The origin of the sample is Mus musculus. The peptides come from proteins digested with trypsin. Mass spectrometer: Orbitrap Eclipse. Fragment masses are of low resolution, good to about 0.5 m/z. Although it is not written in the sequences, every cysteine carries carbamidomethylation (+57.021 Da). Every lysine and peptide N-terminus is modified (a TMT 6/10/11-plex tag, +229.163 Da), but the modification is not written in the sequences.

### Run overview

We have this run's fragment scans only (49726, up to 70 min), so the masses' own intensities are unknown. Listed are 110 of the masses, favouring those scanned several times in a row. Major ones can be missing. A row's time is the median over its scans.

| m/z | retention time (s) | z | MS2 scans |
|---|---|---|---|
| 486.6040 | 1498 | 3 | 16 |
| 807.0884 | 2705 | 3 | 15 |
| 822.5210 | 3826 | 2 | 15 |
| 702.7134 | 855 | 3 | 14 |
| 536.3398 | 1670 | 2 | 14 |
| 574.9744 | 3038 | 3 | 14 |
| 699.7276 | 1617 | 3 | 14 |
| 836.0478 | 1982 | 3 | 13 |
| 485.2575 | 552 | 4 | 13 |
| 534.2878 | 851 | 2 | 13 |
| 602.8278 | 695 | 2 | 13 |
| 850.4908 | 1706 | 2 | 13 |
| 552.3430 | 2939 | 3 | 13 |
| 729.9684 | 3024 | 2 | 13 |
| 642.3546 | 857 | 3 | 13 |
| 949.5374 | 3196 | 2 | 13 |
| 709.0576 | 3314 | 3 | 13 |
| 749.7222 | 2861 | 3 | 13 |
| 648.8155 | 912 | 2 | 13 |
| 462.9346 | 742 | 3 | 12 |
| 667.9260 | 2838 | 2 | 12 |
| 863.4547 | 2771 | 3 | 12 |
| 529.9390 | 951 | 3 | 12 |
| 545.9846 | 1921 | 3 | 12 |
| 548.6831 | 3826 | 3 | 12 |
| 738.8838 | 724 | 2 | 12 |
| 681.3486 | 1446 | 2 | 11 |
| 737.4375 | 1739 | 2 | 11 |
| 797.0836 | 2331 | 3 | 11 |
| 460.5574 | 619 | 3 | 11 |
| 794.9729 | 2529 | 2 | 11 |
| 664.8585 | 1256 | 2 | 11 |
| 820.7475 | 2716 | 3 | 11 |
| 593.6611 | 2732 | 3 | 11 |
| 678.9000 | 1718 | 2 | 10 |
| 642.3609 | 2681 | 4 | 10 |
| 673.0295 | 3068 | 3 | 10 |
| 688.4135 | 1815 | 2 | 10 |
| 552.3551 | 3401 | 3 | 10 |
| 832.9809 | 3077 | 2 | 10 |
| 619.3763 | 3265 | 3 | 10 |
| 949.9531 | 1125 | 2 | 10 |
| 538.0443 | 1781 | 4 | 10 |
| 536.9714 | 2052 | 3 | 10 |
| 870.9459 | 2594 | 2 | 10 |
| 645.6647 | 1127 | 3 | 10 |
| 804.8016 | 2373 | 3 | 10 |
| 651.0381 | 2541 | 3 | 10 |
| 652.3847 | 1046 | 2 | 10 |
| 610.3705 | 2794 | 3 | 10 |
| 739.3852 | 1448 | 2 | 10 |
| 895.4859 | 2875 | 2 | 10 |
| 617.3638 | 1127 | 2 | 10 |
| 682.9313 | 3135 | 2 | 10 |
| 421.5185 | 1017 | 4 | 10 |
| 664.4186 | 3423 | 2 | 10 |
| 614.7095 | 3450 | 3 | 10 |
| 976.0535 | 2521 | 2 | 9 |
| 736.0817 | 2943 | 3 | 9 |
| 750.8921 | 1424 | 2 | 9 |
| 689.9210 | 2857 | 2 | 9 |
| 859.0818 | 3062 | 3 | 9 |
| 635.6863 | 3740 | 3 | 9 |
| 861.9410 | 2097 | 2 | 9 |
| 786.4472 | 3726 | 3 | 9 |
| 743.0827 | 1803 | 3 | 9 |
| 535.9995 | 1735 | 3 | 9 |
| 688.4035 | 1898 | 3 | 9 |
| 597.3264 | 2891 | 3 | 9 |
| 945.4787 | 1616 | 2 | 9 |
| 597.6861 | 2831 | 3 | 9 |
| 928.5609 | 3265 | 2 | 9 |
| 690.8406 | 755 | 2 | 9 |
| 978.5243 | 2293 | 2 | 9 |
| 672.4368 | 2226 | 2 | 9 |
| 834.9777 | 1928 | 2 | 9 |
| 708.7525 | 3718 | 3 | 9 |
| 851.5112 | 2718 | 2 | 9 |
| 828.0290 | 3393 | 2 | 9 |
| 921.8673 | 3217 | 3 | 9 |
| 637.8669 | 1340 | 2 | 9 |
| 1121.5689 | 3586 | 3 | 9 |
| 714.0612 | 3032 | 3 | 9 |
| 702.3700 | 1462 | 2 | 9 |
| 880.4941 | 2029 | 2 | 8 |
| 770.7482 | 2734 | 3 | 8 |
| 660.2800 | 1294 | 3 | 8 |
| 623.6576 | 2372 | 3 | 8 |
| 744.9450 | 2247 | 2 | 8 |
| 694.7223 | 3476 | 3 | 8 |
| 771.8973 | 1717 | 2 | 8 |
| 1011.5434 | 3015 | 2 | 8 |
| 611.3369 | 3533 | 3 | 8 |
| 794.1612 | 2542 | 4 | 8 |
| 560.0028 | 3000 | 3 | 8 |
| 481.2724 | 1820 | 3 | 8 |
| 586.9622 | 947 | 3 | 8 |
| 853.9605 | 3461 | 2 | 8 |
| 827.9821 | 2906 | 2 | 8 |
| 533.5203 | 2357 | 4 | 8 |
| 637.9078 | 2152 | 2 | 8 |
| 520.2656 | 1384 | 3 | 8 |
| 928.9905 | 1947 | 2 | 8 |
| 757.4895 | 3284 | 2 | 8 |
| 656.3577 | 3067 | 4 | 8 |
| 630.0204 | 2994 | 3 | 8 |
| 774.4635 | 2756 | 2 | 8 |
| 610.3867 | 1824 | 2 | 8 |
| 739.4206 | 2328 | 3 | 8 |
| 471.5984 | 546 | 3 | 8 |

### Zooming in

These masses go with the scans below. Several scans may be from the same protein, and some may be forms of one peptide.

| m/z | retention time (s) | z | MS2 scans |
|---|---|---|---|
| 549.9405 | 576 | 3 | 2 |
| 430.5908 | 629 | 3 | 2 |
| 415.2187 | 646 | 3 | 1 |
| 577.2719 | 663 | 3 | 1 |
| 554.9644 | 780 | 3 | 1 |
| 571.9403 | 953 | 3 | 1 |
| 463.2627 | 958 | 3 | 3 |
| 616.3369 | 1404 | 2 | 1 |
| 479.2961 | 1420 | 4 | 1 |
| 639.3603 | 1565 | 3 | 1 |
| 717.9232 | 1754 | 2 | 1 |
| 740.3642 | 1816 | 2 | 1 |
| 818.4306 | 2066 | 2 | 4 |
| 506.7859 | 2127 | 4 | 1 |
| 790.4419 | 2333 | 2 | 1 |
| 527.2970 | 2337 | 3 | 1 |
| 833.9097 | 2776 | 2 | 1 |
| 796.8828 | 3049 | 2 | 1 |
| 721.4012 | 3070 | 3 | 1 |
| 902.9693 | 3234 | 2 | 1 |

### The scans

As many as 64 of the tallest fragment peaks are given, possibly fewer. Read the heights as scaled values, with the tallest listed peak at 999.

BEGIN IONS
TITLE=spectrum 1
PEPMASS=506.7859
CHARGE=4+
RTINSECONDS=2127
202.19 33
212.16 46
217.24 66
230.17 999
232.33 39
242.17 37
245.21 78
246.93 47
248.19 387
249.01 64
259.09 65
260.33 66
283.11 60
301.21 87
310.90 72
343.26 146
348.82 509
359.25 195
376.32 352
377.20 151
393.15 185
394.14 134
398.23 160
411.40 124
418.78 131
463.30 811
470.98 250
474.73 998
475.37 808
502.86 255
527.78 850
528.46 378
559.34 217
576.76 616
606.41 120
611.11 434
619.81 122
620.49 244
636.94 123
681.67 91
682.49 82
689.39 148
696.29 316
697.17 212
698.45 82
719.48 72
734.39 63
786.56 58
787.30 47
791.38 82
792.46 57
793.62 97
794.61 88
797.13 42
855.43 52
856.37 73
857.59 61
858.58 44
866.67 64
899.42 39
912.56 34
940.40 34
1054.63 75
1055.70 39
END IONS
Best match: EAEHPFNPSPLLSK, 0.99
Protein: Cytochrome P450 2D26 (Cyp2d26, Q8CIM7)
Identified fragments: y2(2+) (232.33), b4(2+) (348.82), b1 (359.25), y1 (376.32), y2 (463.30), b6(2+) (470.98), b7(2+) (527.78), b3 (559.34), b8(2+) (576.76), b9(2+) (619.81), y4 (689.39), b4 (696.29), y5 (786.56), b6 (940.40), b7 (1054.63), b7 iso1 (1055.70)

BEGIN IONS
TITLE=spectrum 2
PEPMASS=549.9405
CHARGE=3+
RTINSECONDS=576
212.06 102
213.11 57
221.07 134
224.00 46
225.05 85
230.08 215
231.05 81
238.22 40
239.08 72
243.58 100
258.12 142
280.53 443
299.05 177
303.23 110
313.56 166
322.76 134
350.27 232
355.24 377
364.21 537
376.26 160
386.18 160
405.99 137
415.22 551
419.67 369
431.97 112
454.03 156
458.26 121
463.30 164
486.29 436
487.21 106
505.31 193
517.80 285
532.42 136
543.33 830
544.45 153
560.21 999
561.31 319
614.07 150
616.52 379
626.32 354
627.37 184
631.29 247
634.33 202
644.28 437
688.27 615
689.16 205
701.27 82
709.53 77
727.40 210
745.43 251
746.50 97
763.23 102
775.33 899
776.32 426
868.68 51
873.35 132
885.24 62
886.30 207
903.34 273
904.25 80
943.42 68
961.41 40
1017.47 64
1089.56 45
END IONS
Best match: GQAGTTQSGAPCQR, 0.99
Protein: Coagulation factor XII (F12, Q80YC5)
Identified fragments: y4(2+) (280.53), y2 (303.23), b2 (415.22), a3 (458.26), y3 (463.30), b3 (486.29), b3 iso1 (487.21), b4 (543.33), b4 iso1 (544.45), y4 (560.21), y4 iso1 (561.31), b5-H2O (626.32), b5-H2O iso1 (627.37), y5 (631.29), b5 (644.28), y6 (688.27), y6 iso1 (689.16), b6-H2O (727.40), b6 (745.43), b6 iso1 (746.50), y7 (775.33), y7 iso1 (776.32), b7 (873.35), y8 (903.34), y8 iso1 (904.25), b8-NH3 (943.42), b9 (1017.47)

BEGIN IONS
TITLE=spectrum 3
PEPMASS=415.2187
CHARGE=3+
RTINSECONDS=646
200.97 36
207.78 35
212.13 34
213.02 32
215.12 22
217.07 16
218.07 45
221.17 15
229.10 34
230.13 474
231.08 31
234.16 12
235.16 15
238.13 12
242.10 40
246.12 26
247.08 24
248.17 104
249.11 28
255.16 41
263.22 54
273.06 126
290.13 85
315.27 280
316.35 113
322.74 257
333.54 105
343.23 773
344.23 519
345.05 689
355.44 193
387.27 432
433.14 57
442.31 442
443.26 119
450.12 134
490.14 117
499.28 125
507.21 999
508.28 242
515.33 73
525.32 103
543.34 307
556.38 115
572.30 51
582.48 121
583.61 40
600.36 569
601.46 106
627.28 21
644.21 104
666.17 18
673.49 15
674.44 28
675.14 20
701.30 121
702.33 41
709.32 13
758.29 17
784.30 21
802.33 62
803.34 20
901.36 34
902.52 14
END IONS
Best match: LVTGHGCDR, 0.99
Protein: Laminin subunit beta-2 (Lamb2, Q61292)
Identified fragments: y2-NH3 (273.06), y2 (290.13), a1 (315.27), y5(2+) (322.74), b1 (343.23), y3-NH3 (433.14), b2 (442.31), b2 iso1 (443.26), y3 (450.12), y4-NH3 (490.14), y4 (507.21), y4 iso1 (508.28), a3 (515.33), b3-H2O (525.32), b3 (543.34), b4 (600.36), b4 iso1 (601.46), y5 (644.21), y6 (701.30), y6 iso1 (702.33), y7-H2O (784.30), y7 (802.33), y7 iso1 (803.34), y8 (901.36), y8 iso1 (902.52)

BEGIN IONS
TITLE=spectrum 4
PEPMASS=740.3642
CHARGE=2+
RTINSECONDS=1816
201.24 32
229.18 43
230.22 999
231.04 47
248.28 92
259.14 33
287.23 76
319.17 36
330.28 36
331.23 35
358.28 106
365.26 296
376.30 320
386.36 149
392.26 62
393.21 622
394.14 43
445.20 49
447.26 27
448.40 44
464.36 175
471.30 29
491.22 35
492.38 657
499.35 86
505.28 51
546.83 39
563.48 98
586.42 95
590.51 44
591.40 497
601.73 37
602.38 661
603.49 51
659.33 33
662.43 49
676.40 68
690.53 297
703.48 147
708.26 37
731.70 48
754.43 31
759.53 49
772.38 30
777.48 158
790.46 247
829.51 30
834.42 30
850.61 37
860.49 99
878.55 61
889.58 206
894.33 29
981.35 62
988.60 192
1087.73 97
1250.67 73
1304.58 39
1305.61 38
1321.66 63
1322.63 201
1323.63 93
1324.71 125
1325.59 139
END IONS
Best match: GVISWGSGCGDR, 0.90
Protein: Coagulation factor XII (F12, Q80YC5)
Identified fragments: a1 (259.14), b1 (287.23), y3-NH3 (330.28), a2 (358.28), b2 (386.36), a3 (471.30), y9(2+) (491.22), b3 (499.35), b4 (586.42), y7 (708.26), b5-H2O (754.43), b5 (772.38), b6 (829.51), y8 (894.33), y9 (981.35)

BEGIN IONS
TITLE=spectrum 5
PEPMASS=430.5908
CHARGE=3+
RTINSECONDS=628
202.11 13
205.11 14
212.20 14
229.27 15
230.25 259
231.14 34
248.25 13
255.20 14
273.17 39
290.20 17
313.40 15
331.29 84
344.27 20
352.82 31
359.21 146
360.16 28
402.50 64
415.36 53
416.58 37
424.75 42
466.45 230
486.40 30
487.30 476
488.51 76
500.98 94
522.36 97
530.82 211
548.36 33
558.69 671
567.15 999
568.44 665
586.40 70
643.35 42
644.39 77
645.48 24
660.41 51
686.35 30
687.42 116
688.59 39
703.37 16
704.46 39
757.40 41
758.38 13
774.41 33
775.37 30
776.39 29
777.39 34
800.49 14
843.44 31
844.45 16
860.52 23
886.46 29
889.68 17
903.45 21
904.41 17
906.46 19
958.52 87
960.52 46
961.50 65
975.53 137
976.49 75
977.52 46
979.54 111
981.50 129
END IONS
Best match: EAGVGKDR, 0.99
Protein: Transaldolase (Taldo1, Q93092)
Identified fragments: y2-NH3 (273.17), a1 (331.29), y4(2+) (352.82), b1 (359.21), b1 iso1 (360.16), y7(2+) (466.45), b3 (487.30), b6(2+) (500.98), b7(2+) (558.69), b4-H2O (568.44), b4 (586.40), b5 (643.35), y4-NH3 (687.42), y4-NH3 iso1 (688.59), y4 (704.46), y6 (860.52)

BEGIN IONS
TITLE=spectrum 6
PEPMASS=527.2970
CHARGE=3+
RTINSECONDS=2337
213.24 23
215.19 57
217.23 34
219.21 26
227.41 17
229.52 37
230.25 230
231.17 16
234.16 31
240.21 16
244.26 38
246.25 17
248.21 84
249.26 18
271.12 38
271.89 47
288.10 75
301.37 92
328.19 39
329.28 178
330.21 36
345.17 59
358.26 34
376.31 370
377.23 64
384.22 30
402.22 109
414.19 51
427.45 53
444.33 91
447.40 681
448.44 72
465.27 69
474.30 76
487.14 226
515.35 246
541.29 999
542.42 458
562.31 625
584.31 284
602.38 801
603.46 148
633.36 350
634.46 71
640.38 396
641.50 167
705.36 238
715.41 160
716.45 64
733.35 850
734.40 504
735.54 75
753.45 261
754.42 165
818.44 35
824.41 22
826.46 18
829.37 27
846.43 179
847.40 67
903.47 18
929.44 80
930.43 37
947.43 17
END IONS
Best match: DGISMLTADAK, 0.99
Protein: Junctional adhesion molecule A (F11r, O88792)
Identified fragments: b1 (345.17), y1 (376.31), y1 iso1 (377.23), b2-H2O (384.22), b2 (402.22), y2 (447.40), y2 iso1 (448.44), b7-H2O(2+) (465.27), b7(2+) (474.30), b3 (515.35), y3 (562.31), b4-H2O (584.31), b4 (602.38), b4 iso1 (603.46), y4 (633.36), y4 iso1 (634.46), b5-H2O (715.41), b5 (733.35), b6 (846.43), b7-H2O (929.44), b7-H2O iso1 (930.43), b7 (947.43)

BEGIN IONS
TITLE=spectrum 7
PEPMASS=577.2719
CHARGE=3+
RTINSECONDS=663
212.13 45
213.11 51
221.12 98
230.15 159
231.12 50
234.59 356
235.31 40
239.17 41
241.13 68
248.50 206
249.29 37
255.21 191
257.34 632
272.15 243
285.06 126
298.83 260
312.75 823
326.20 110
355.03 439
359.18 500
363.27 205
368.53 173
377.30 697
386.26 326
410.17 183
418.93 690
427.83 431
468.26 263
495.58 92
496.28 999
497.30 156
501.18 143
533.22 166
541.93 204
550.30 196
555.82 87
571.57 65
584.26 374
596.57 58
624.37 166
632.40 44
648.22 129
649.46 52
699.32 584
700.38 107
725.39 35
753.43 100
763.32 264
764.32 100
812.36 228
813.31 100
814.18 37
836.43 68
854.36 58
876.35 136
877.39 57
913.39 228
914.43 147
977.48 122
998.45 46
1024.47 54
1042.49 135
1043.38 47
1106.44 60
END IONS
Best match: EHQETLDM(+15.99)DNPR, 0.99
Protein: Cytochrome P450 2C55 (Cyp2c55, Q9D816)
Identified fragments: y2 (272.15), b3(2+) (312.75), b1 (359.18), b4(2+) (377.30), y3 (386.26), b5(2+) (427.83), a2 (468.26), b2 (496.28), b2 iso1 (497.30), y4 (501.18), b7(2+) (541.93), b3 (624.37), y5 (648.22), a4 (725.39), b4 (753.43), y6 (763.32), y6 iso1 (764.32), b5-H2O (836.43), b5 (854.36), y7 (876.35), y7 iso1 (877.39), y8 (977.48), y9 (1106.44)

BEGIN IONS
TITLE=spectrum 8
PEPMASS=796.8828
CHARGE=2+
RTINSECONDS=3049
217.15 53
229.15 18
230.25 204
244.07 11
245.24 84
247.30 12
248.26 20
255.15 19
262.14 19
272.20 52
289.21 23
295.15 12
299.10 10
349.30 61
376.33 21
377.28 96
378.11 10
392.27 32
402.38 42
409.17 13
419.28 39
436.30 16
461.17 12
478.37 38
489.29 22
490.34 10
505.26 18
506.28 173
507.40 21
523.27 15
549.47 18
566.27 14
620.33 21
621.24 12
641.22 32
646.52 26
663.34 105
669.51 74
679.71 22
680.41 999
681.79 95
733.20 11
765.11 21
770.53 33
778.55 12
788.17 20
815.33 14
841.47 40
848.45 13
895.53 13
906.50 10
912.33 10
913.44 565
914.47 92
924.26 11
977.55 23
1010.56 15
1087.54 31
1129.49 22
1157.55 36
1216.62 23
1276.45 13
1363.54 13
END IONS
Best match: FEYEDPFFNR, 0.99
Protein: Cytochrome P450 2D26 (Cyp2d26, Q8CIM7)
Identified fragments: y2-NH3 (272.20), y2 (289.21), a1 (349.30), b1 (377.28), b1 iso1 (378.11), y3-NH3 (419.28), y3 (436.30), a2 (478.37), b2-NH3 (489.29), b2 (506.28), b2 iso1 (507.40), y5-NH3 (663.34), b3 (669.51), y5 (680.41), a4 (770.53), parent-H2O(2+) (788.17), b5 (913.44), b5 iso1 (914.47), y8 (1087.54), a7 (1129.49), b7 (1157.55), y9 (1216.62)

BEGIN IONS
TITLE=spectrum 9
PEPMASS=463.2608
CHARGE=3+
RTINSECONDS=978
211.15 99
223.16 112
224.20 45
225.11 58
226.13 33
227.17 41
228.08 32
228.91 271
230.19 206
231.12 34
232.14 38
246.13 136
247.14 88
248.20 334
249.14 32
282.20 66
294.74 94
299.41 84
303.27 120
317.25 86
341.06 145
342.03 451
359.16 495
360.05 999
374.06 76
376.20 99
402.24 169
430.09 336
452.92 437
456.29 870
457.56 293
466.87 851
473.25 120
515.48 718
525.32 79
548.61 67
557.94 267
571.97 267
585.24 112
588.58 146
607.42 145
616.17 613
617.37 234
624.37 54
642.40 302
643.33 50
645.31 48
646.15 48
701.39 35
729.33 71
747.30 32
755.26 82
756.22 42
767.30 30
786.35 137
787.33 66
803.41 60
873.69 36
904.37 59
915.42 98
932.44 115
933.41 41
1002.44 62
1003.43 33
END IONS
Best match: RSCLGEPLAR, 0.99
Protein: Cytochrome P450 2D26 (Cyp2d26, Q8CIM7) (or a close relative)
Identified fragments: y2 (246.13), b3(2+) (317.25), y3 (359.16), b5(2+) (402.24), y4 (456.29), b6(2+) (466.87), b2 (473.25), b7(2+) (515.48), b8(2+) (571.97), y5 (585.24), b9(2+) (607.42), y6-H2O (624.37), y6 (642.40), y6 iso1 (643.33), b4-NH3 (729.33), b5-NH3 (786.35), b5-NH3 iso1 (787.33), b5 (803.41), y8 (915.42), b6 (932.44), b6 iso1 (933.41), y9 (1002.44), y9 iso1 (1003.43)

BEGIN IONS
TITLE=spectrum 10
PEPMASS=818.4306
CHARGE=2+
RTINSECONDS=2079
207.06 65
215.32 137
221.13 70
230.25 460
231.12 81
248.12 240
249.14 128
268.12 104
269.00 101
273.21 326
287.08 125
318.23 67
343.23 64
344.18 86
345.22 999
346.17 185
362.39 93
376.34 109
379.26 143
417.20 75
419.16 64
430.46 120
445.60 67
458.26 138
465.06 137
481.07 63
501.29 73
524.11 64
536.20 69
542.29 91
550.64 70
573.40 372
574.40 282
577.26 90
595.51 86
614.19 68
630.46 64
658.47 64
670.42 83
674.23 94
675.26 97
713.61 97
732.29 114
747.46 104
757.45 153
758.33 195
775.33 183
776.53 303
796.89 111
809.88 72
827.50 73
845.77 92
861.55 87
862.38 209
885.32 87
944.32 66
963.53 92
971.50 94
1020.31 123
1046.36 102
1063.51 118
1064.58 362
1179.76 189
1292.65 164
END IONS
Best match: DIDTTPVANTFGR, 0.99
Protein: Cytochrome P450 2C55 (Cyp2c55, Q9D816)
Identified fragments: b1 (345.22), y3 (379.26), b2 (458.26), b3 (573.40), y5-NH3 (577.26), b4 (674.23), a5 or y7-NH3 (747.46), b5-H2O (757.45), b5 (775.33), y8 (861.55), b7 (971.50), y10 (1063.51)

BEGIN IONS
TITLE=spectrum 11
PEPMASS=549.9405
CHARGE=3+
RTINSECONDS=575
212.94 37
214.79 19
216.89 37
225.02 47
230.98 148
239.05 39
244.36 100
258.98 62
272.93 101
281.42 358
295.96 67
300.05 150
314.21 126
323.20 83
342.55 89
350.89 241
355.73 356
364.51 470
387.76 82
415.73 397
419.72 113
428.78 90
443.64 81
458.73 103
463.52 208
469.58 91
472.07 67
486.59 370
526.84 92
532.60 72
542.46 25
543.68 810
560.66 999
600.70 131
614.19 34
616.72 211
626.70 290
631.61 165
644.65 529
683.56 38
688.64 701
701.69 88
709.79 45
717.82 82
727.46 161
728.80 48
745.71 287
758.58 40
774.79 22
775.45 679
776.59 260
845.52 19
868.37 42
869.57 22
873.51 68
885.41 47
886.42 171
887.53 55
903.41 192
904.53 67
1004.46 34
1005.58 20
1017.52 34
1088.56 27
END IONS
Same precursor as scan 2 and at about the same time. Recurring here: that scan's b4, b5, b6, y3, y4, y5, y6 and y7.
Best match: GQAGTTQSGAPCQR, 0.99
Protein: Coagulation factor XII (F12, Q80YC5)
Identified fragments: b2 (415.73), y8-H2O(2+) (443.64), y3 (463.52), b3-NH3 (469.58), b8-H2O(2+) (472.07), b3 (486.59), y4-H2O (542.46), b4 (543.68), y4 (560.66), b5-H2O (626.70), y5 (631.61), b5 (644.65), y6 (688.64), b6 (745.71), y7-NH3 (758.58), y7 (775.45), y7 iso1 (776.59)

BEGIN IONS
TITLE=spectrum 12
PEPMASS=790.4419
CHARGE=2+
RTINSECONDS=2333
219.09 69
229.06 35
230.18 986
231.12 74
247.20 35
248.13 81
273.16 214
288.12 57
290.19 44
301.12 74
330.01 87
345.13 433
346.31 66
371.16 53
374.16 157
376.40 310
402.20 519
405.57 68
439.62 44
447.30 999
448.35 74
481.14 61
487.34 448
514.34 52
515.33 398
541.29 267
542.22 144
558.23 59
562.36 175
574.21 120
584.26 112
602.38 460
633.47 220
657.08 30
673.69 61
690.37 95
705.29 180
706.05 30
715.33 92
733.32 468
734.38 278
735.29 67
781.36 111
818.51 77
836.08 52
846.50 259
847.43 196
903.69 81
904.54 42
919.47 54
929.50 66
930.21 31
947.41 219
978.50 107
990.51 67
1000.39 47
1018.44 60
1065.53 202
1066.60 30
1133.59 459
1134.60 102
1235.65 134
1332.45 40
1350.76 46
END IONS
Same neutral mass as scan 6, at another charge and at about the same time. The peaks in common include that scan's b4, b5, b6, b7, y1, y2, y3 and y4.
Best match: DGISMLTADAK, 0.99
Protein: Junctional adhesion molecule A (F11r, O88792)
Identified fragments: b1 (345.13), a2 (374.16), y1 (376.40), b2 (402.20), y2 (447.30), y2 iso1 (448.35), a3 (487.34), b3 (515.33), y3 (562.36), b4-H2O (584.26), b4 (602.38), y4 (633.47), b5-H2O (715.33), b5 (733.32), y5 (734.38), y5 iso1 (735.29), parent-H2O(2+) (781.36), a6 (818.51), b6 (846.50), a7 (919.47), b7-H2O (929.50), b7 (947.41), y7 (978.50), a8 (990.51), b8 (1018.44), y8 (1065.53), y8 iso1 (1066.60), b9 (1133.59), b9 iso1 (1134.60), y10 (1235.65)

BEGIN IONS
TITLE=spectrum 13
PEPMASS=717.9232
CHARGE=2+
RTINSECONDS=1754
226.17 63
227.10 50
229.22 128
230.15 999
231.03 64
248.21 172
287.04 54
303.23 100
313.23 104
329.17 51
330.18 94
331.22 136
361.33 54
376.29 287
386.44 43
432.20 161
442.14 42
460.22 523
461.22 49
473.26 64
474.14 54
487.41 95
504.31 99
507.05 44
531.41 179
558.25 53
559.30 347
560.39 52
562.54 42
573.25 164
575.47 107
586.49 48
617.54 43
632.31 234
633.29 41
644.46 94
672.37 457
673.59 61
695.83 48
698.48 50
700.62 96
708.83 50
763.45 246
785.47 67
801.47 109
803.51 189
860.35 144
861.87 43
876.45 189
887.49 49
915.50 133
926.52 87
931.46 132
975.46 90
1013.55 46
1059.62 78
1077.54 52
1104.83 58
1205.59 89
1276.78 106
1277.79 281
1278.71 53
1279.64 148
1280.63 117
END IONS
Best match: TEVLMGAQK, 0.99
Protein: Laminin subunit beta-2 (Lamb2, Q61292)
Identified fragments: a1 (303.23), b1 (331.22), y1 (376.29), a2 (432.20), b2-H2O (442.14), b2 (460.22), b2 iso1 (461.22), y2 (504.31), a3 (531.41), y3-NH3 (558.25), b3 (559.30), b3 iso1 (560.39), y3 (575.47), y4 (632.31), y4 iso1 (633.29), b4 (672.37), y5 (763.45), b5-H2O (785.47), b5 (803.51), b6 (860.35), y6 (876.45), b7 (931.46), y7 (975.46), b8 (1059.62)

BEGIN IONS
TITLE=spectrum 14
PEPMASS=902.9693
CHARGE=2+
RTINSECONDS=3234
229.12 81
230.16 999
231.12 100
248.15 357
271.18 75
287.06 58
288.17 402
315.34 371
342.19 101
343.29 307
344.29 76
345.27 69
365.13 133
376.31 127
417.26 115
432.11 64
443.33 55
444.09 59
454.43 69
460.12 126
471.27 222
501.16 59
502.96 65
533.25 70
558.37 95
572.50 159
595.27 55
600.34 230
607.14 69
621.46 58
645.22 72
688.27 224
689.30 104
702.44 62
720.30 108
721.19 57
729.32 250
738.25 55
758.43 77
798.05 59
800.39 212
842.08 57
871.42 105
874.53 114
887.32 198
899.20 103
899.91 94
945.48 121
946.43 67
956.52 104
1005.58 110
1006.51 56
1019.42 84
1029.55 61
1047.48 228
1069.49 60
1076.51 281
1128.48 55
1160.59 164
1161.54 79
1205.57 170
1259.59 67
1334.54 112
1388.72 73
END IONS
Best match: IQEEASCLVEELR, 0.99
Protein: Cytochrome P450 2C55 (Cyp2c55, Q9D816)
Identified fragments: y2-NH3 (271.18), y2 (288.17), a1 (315.34), b1 (343.29), y3 (417.26), a2 (443.33), b2 (471.27), b3 (600.34), y5 (645.22), b4 (729.32), y6 (758.43), b5 (800.39), b6 (887.32), y8 (1005.58), y8 iso1 (1006.51), b7-H2O (1029.55), b7 (1047.48), y9 (1076.51), b8 (1160.59), b8 iso1 (1161.54), y10 (1205.57), b9 (1259.59), y11 (1334.54), b10 (1388.72)

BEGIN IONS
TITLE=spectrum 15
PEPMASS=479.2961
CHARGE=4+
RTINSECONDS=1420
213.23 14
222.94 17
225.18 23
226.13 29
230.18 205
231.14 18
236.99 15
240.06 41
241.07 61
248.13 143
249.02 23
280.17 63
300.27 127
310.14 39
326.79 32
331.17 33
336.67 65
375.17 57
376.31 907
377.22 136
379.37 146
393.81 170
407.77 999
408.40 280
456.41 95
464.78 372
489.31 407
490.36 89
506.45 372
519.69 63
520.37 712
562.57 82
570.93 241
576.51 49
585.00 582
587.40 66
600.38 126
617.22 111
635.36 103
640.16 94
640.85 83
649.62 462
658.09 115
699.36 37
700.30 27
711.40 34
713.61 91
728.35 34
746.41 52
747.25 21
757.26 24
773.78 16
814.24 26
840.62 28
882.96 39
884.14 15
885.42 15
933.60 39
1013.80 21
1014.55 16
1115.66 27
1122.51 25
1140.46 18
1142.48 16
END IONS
Best match: KLGGPQEEQIK, 0.99
Protein: Transaldolase (Taldo1, Q93092)
Identified fragments: y1 (376.31), y1 iso1 (377.22), b3(2+) (379.37), b4(2+) (407.77), b5(2+) (456.41), y2 (489.31), y2 iso1 (490.36), b6(2+) (520.37), b7(2+) (585.00), b1 (587.40), y3-NH3 (600.38), y3 (617.22), b8-NH3(2+) or b8-H2O(2+) (640.85), b8(2+) (649.62), b9(2+) (713.61), y4-H2O (728.35), y4 (746.41), y4 iso1 (747.25)

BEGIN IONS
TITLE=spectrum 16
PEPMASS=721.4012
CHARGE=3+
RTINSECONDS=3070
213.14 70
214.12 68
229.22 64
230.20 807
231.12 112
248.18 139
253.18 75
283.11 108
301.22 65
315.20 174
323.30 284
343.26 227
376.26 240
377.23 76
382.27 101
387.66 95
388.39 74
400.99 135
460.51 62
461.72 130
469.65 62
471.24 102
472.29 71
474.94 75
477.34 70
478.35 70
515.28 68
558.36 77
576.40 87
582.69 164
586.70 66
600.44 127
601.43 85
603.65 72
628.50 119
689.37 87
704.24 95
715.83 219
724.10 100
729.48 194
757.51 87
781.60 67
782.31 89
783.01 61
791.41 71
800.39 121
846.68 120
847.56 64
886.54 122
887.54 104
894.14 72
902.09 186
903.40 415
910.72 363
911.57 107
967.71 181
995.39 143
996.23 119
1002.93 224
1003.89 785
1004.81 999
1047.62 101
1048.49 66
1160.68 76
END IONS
Against scan 14, this peptide measures about 357.26 Da heavier. The peaks in common include that scan's b1, b2, b3, b4, b5, b7 and b8.
Best match: IQEEASCLVEELRK, 0.99
Protein: Cytochrome P450 2C55 (Cyp2c55, Q9D816)
Identified fragments: a1 (315.20), y3(2+) (323.30), b1 (343.26), y1 (376.26), y1 iso1 (377.23), b2 (471.24), y7(2+) (558.36), b3 (600.44), y3-NH3 (628.50), b4 (729.48), y4-NH3 (757.51), y11(2+) or b5-H2O (782.31), b5 (800.39), y12(2+) (846.68), y5-NH3 (886.54), b13(2+) (894.14), y5 (903.40), y13(2+) (910.72), b7 (1047.62), b7 iso1 (1048.49), b8 (1160.68)

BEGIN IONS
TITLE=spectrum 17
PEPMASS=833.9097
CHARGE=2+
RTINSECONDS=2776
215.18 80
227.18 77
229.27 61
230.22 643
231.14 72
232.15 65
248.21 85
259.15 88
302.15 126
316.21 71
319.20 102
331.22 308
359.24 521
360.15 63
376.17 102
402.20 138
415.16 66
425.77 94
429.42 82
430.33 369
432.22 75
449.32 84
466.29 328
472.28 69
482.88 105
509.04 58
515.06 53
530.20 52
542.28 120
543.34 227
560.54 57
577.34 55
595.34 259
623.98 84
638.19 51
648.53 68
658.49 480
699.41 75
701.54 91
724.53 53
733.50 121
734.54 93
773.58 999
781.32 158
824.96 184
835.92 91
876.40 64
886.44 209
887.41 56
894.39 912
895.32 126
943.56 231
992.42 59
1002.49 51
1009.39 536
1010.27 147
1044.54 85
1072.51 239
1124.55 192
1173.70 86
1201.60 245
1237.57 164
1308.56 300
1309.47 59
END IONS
Best match: EALDDLGEEFSGR, 0.99
Protein: Cytochrome P450 2C55 (Cyp2c55, Q9D816)
Identified fragments: y2-NH3 (215.18), y2 (232.15), y3-NH3 (302.15), y3 (319.20), a1 (331.22), b1 (359.24), b1 iso1 (360.15), a2 (402.20), b2 (430.33), y4-NH3 (449.32), y4 (466.29), b3 (543.34), y5-H2O (577.34), y5 (595.34), b4 (658.49), b5 (773.58), y7 (781.32), parent-H2O(2+) (824.96), y8-H2O (876.40), b6 (886.44), b6 iso1 (887.41), y8 (894.39), y8 iso1 (895.32), b7 (943.56), y9-NH3 (992.42), y9 (1009.39), y9 iso1 (1010.27), a8 (1044.54), b8 (1072.51), y10 (1124.55), b9 (1201.60), y11 (1237.57), y12 (1308.56), y12 iso1 (1309.47)

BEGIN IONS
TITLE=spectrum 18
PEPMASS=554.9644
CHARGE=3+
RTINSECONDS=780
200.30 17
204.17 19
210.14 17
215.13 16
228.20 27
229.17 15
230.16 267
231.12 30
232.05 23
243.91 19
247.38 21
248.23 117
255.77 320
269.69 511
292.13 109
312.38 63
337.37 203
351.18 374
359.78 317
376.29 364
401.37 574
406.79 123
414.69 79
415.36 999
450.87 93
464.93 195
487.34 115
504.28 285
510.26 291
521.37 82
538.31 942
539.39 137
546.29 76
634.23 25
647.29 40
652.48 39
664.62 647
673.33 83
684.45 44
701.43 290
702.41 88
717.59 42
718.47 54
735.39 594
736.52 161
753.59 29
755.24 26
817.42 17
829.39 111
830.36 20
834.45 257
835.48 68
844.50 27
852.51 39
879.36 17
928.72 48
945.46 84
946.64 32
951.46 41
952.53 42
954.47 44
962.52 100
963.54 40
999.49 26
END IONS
Best match: GNHYQVACQK, 0.99
Protein: DNA primase large subunit (Prim2, P33610)
Identified fragments: b3(2+) (269.69), b4(2+) (351.18), y1 (376.29), b2 (401.37), b5(2+) (415.36), b6(2+) (464.93), y2-NH3 (487.34), y2 (504.28), a3 (510.26), b3 (538.31), b3 iso1 (539.39), y3-NH3 (647.29), a4 (673.33), b4 (701.43), b4 iso1 (702.41), y4-NH3 (718.47), y4 (735.39), y4 iso1 (736.52), b5 (829.39), b5 iso1 (830.36), y5 (834.45), y5 iso1 (835.48), y6-NH3 (945.46), y6-NH3 iso1 (946.64), y6 (962.52), y6 iso1 (963.54), b7 (999.49)

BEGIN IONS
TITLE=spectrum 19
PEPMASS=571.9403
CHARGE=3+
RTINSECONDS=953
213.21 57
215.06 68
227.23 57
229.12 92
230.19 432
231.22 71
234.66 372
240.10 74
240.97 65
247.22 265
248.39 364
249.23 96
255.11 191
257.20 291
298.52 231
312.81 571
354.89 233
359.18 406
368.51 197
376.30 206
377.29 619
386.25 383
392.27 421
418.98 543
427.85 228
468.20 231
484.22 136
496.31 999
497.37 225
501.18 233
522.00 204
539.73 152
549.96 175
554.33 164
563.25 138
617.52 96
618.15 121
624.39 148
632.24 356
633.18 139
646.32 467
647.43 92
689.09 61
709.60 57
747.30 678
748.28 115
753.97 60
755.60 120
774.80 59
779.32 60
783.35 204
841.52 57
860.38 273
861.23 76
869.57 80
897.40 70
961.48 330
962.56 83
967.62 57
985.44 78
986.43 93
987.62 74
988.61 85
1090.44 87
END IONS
Compared with scan 7, the neutral mass is about 15.99 Da lighter. Shared peaks include scan 7's b1, b2, b3, b3(2+), b4(2+), b5(2+), y3 and y4. Shifted by that mass: that scan's y5 to 632.24, y6 to 747.30, y7 to 860.38, y8 to 961.48, y9 to 1090.44.
Best match: EHQETLDMDNPR, 0.99
Protein: Cytochrome P450 2C55 (Cyp2c55, Q9D816)
Identified fragments: y2-NH3 (255.11), b3(2+) (312.81), b1 (359.18), b4(2+) (377.29), y3 (386.25), b5(2+) (427.85), a2 (468.20), b6(2+) or y4-NH3 (484.22), b2 (496.31), b2 iso1 (497.37), y4 (501.18), b3 (624.39), y5 (632.24), y5 iso1 (633.18), y6 (747.30), y6 iso1 (748.28), y7 (860.38), y7 iso1 (861.23), y8 (961.48), y8 iso1 (962.56), b6 (967.62), y9 (1090.44)

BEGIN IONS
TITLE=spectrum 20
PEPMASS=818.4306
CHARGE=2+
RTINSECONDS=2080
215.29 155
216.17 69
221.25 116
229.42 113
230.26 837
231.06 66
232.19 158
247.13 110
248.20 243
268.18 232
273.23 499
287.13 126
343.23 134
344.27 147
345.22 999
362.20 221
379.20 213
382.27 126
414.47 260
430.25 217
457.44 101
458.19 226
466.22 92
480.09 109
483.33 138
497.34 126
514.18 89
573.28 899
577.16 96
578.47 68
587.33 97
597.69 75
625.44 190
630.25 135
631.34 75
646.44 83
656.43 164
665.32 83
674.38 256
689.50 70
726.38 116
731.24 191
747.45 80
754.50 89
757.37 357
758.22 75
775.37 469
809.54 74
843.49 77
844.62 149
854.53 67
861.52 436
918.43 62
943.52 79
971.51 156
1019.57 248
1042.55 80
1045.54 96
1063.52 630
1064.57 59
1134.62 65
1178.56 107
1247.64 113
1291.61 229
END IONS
The same precursor as scan 10 and at about the same time. Shared peaks include scan 10's b2, b3, b4, b5, b7, y3, y8 and y10.
Best match: DIDTTPVANTFGR, 0.99
Protein: Cytochrome P450 2C55 (Cyp2c55, Q9D816)
Identified fragments: y2 (232.19), b1 (345.22), y3-NH3 (362.20), y3 (379.20), a2 (430.25), b2 (458.19), b3 (573.28), y12(2+) or a4 (646.44), b4-H2O (656.43), y6 (665.32), b4 (674.38), a5 (747.45), b5-H2O (757.37), b5-H2O iso1 (758.22), b5 (775.37), parent-H2O(2+) (809.54), y8-H2O (843.49), b6-H2O (854.53), y8 (861.52), a7 (943.52), b7 (971.51), b8 (1042.55), y10-H2O (1045.54), y10 (1063.52), y10 iso1 (1064.57), y11 (1178.56), y12 (1291.61)

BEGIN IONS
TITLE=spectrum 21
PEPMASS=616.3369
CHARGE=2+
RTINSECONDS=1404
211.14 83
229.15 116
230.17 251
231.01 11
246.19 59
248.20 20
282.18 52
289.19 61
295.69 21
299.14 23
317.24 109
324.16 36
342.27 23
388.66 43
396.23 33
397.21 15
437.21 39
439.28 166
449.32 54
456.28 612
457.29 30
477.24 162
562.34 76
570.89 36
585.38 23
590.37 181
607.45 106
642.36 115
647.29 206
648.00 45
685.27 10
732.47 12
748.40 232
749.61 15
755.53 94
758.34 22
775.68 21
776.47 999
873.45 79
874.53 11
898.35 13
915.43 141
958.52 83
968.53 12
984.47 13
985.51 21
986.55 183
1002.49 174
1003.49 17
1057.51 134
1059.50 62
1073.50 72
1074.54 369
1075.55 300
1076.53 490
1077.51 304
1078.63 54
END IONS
Compared with scan 9, the neutral mass is about 156.10 Da lighter. The peaks in common include scan 9's y2, y4, y5, y6 and y8. Moved by the same mass: that scan's b2 to 317.24 (b1 here), b5 to 647.29 (b4 here), b6 to 776.47 (b5 here).
Best match: SCLGEPLAR, 0.99
Protein: Cytochrome P450 2D26 (Cyp2d26, Q8CIM7) (or a close relative)
Identified fragments: y2-NH3 or y4(2+) (229.15), y2 (246.19), a1 (289.19), b1 (317.24), y3-NH3 (342.27), y4-NH3 (439.28), y4 (456.28), y4 iso1 (457.29), b2 (477.24), a3 (562.34), y5 (585.38), b3 (590.37), parent-H2O(2+) (607.45), y6 (642.36), b4 (647.29), a5 (748.40), y7 (755.53), b5-H2O (758.34), b5 (776.47), b6 (873.45), b6 iso1 (874.53), y8 (915.43), a7 (958.52), b7-H2O (968.53), b7 (986.55), b8 (1057.51)

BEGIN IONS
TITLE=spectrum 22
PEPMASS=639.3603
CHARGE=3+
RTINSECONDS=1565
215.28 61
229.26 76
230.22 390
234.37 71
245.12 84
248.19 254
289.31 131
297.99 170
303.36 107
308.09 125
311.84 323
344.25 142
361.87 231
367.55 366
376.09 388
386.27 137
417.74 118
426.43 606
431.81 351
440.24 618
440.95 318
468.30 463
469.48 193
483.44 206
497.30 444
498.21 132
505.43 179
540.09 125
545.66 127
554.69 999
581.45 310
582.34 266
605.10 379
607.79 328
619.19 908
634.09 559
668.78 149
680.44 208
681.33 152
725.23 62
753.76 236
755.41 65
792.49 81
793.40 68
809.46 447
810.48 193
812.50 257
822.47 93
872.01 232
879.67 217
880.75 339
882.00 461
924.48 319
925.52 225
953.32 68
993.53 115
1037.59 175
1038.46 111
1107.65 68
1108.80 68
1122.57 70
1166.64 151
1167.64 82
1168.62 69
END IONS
Best match: RVHQEIDEVIGHVR, 0.99
Protein: Cytochrome P450 2D26 (Cyp2d26, Q8CIM7)
Identified fragments: b3(2+) (311.84), b4(2+) (376.09), b1 (386.27), b5(2+) (440.24), y4 (468.30), y4 iso1 (469.48), b7(2+) (554.69), y5 (581.45), b8(2+) (619.19), b9(2+) (668.78), y6 (680.44), b10(2+) (725.23), b11(2+) (753.76), y7-NH3 (792.49), y7 (809.46), y7 iso1 (810.48), b5 (879.67), y8 (924.48), y8 iso1 (925.52), y9 (1037.59), y9 iso1 (1038.46), b7 (1107.65), y10 (1166.64), y10 iso1 (1167.64)

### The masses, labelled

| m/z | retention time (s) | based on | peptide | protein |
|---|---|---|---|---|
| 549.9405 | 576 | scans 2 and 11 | GQAGTTQSGAPCQR | F12 |
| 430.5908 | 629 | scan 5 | EAGVGKDR | Taldo1 |
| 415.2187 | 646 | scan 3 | LVTGHGCDR | Lamb2 |
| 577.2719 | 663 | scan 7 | EHQETLDM(+15.99)DNPR | Cyp2c55 |
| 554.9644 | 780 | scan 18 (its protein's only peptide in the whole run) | GNHYQVACQK | Prim2 (rests on one peptide) |
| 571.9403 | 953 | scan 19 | EHQETLDMDNPR | Cyp2c55 |
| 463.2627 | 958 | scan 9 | RSCLGEPLAR | Cyp2d26 (or a close relative) |
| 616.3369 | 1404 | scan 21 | SCLGEPLAR | Cyp2d26 (or a close relative) |
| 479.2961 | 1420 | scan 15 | KLGGPQEEQIK | Taldo1 |
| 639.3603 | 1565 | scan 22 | RVHQEIDEVIGHVR | Cyp2d26 |
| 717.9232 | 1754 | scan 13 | TEVLMGAQK | Lamb2 |
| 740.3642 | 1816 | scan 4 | GVISWGSGCGDR | F12 |
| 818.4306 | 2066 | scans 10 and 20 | DIDTTPVANTFGR | Cyp2c55 |
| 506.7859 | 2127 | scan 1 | EAEHPFNPSPLLSK | Cyp2d26 |
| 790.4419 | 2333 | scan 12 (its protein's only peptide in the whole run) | DGISMLTADAK | F11r (rests on one peptide) |
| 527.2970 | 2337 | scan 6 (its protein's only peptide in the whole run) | DGISMLTADAK | F11r (rests on one peptide) |
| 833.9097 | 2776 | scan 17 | EALDDLGEEFSGR | Cyp2c55 |
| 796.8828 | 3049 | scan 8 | FEYEDPFFNR | Cyp2d26 |
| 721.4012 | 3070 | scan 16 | IQEEASCLVEELRK | Cyp2c55 |
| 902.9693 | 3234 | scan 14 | IQEEASCLVEELR | Cyp2c55 |

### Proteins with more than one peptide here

- Scans 1, 8, 9, 21 and 22: 5 peptides of Cytochrome P450 2D26 (Cyp2d26, Q8CIM7). These scans cover residues 170-183, 198-207, 333-346 and 444-453 of its 500 residues. 2 of the peptides could also come from a close relative.
- Scans 2, 4 and 11: 2 peptides of Coagulation factor XII (F12, Q80YC5). These scans cover residues 227-240 and 564-575 of its 597 residues.
- Scans 3 and 13: 2 peptides of Laminin subunit beta-2 (Lamb2, Q61292). These scans cover residues 499-507 and 1369-1377 of its 1799 residues.
- Scans 5 and 15: 2 peptides of Transaldolase (Taldo1, Q93092). These scans cover residues 71-81 and 131-138 of its 337 residues.
- Scans 7, 10, 14, 16, 17, 19 and 20: 5 peptides of Cytochrome P450 2C55 (Cyp2c55, Q9D816). These scans cover residues 85-97, 145-158, 250-261 and 466-478 of its 490 residues.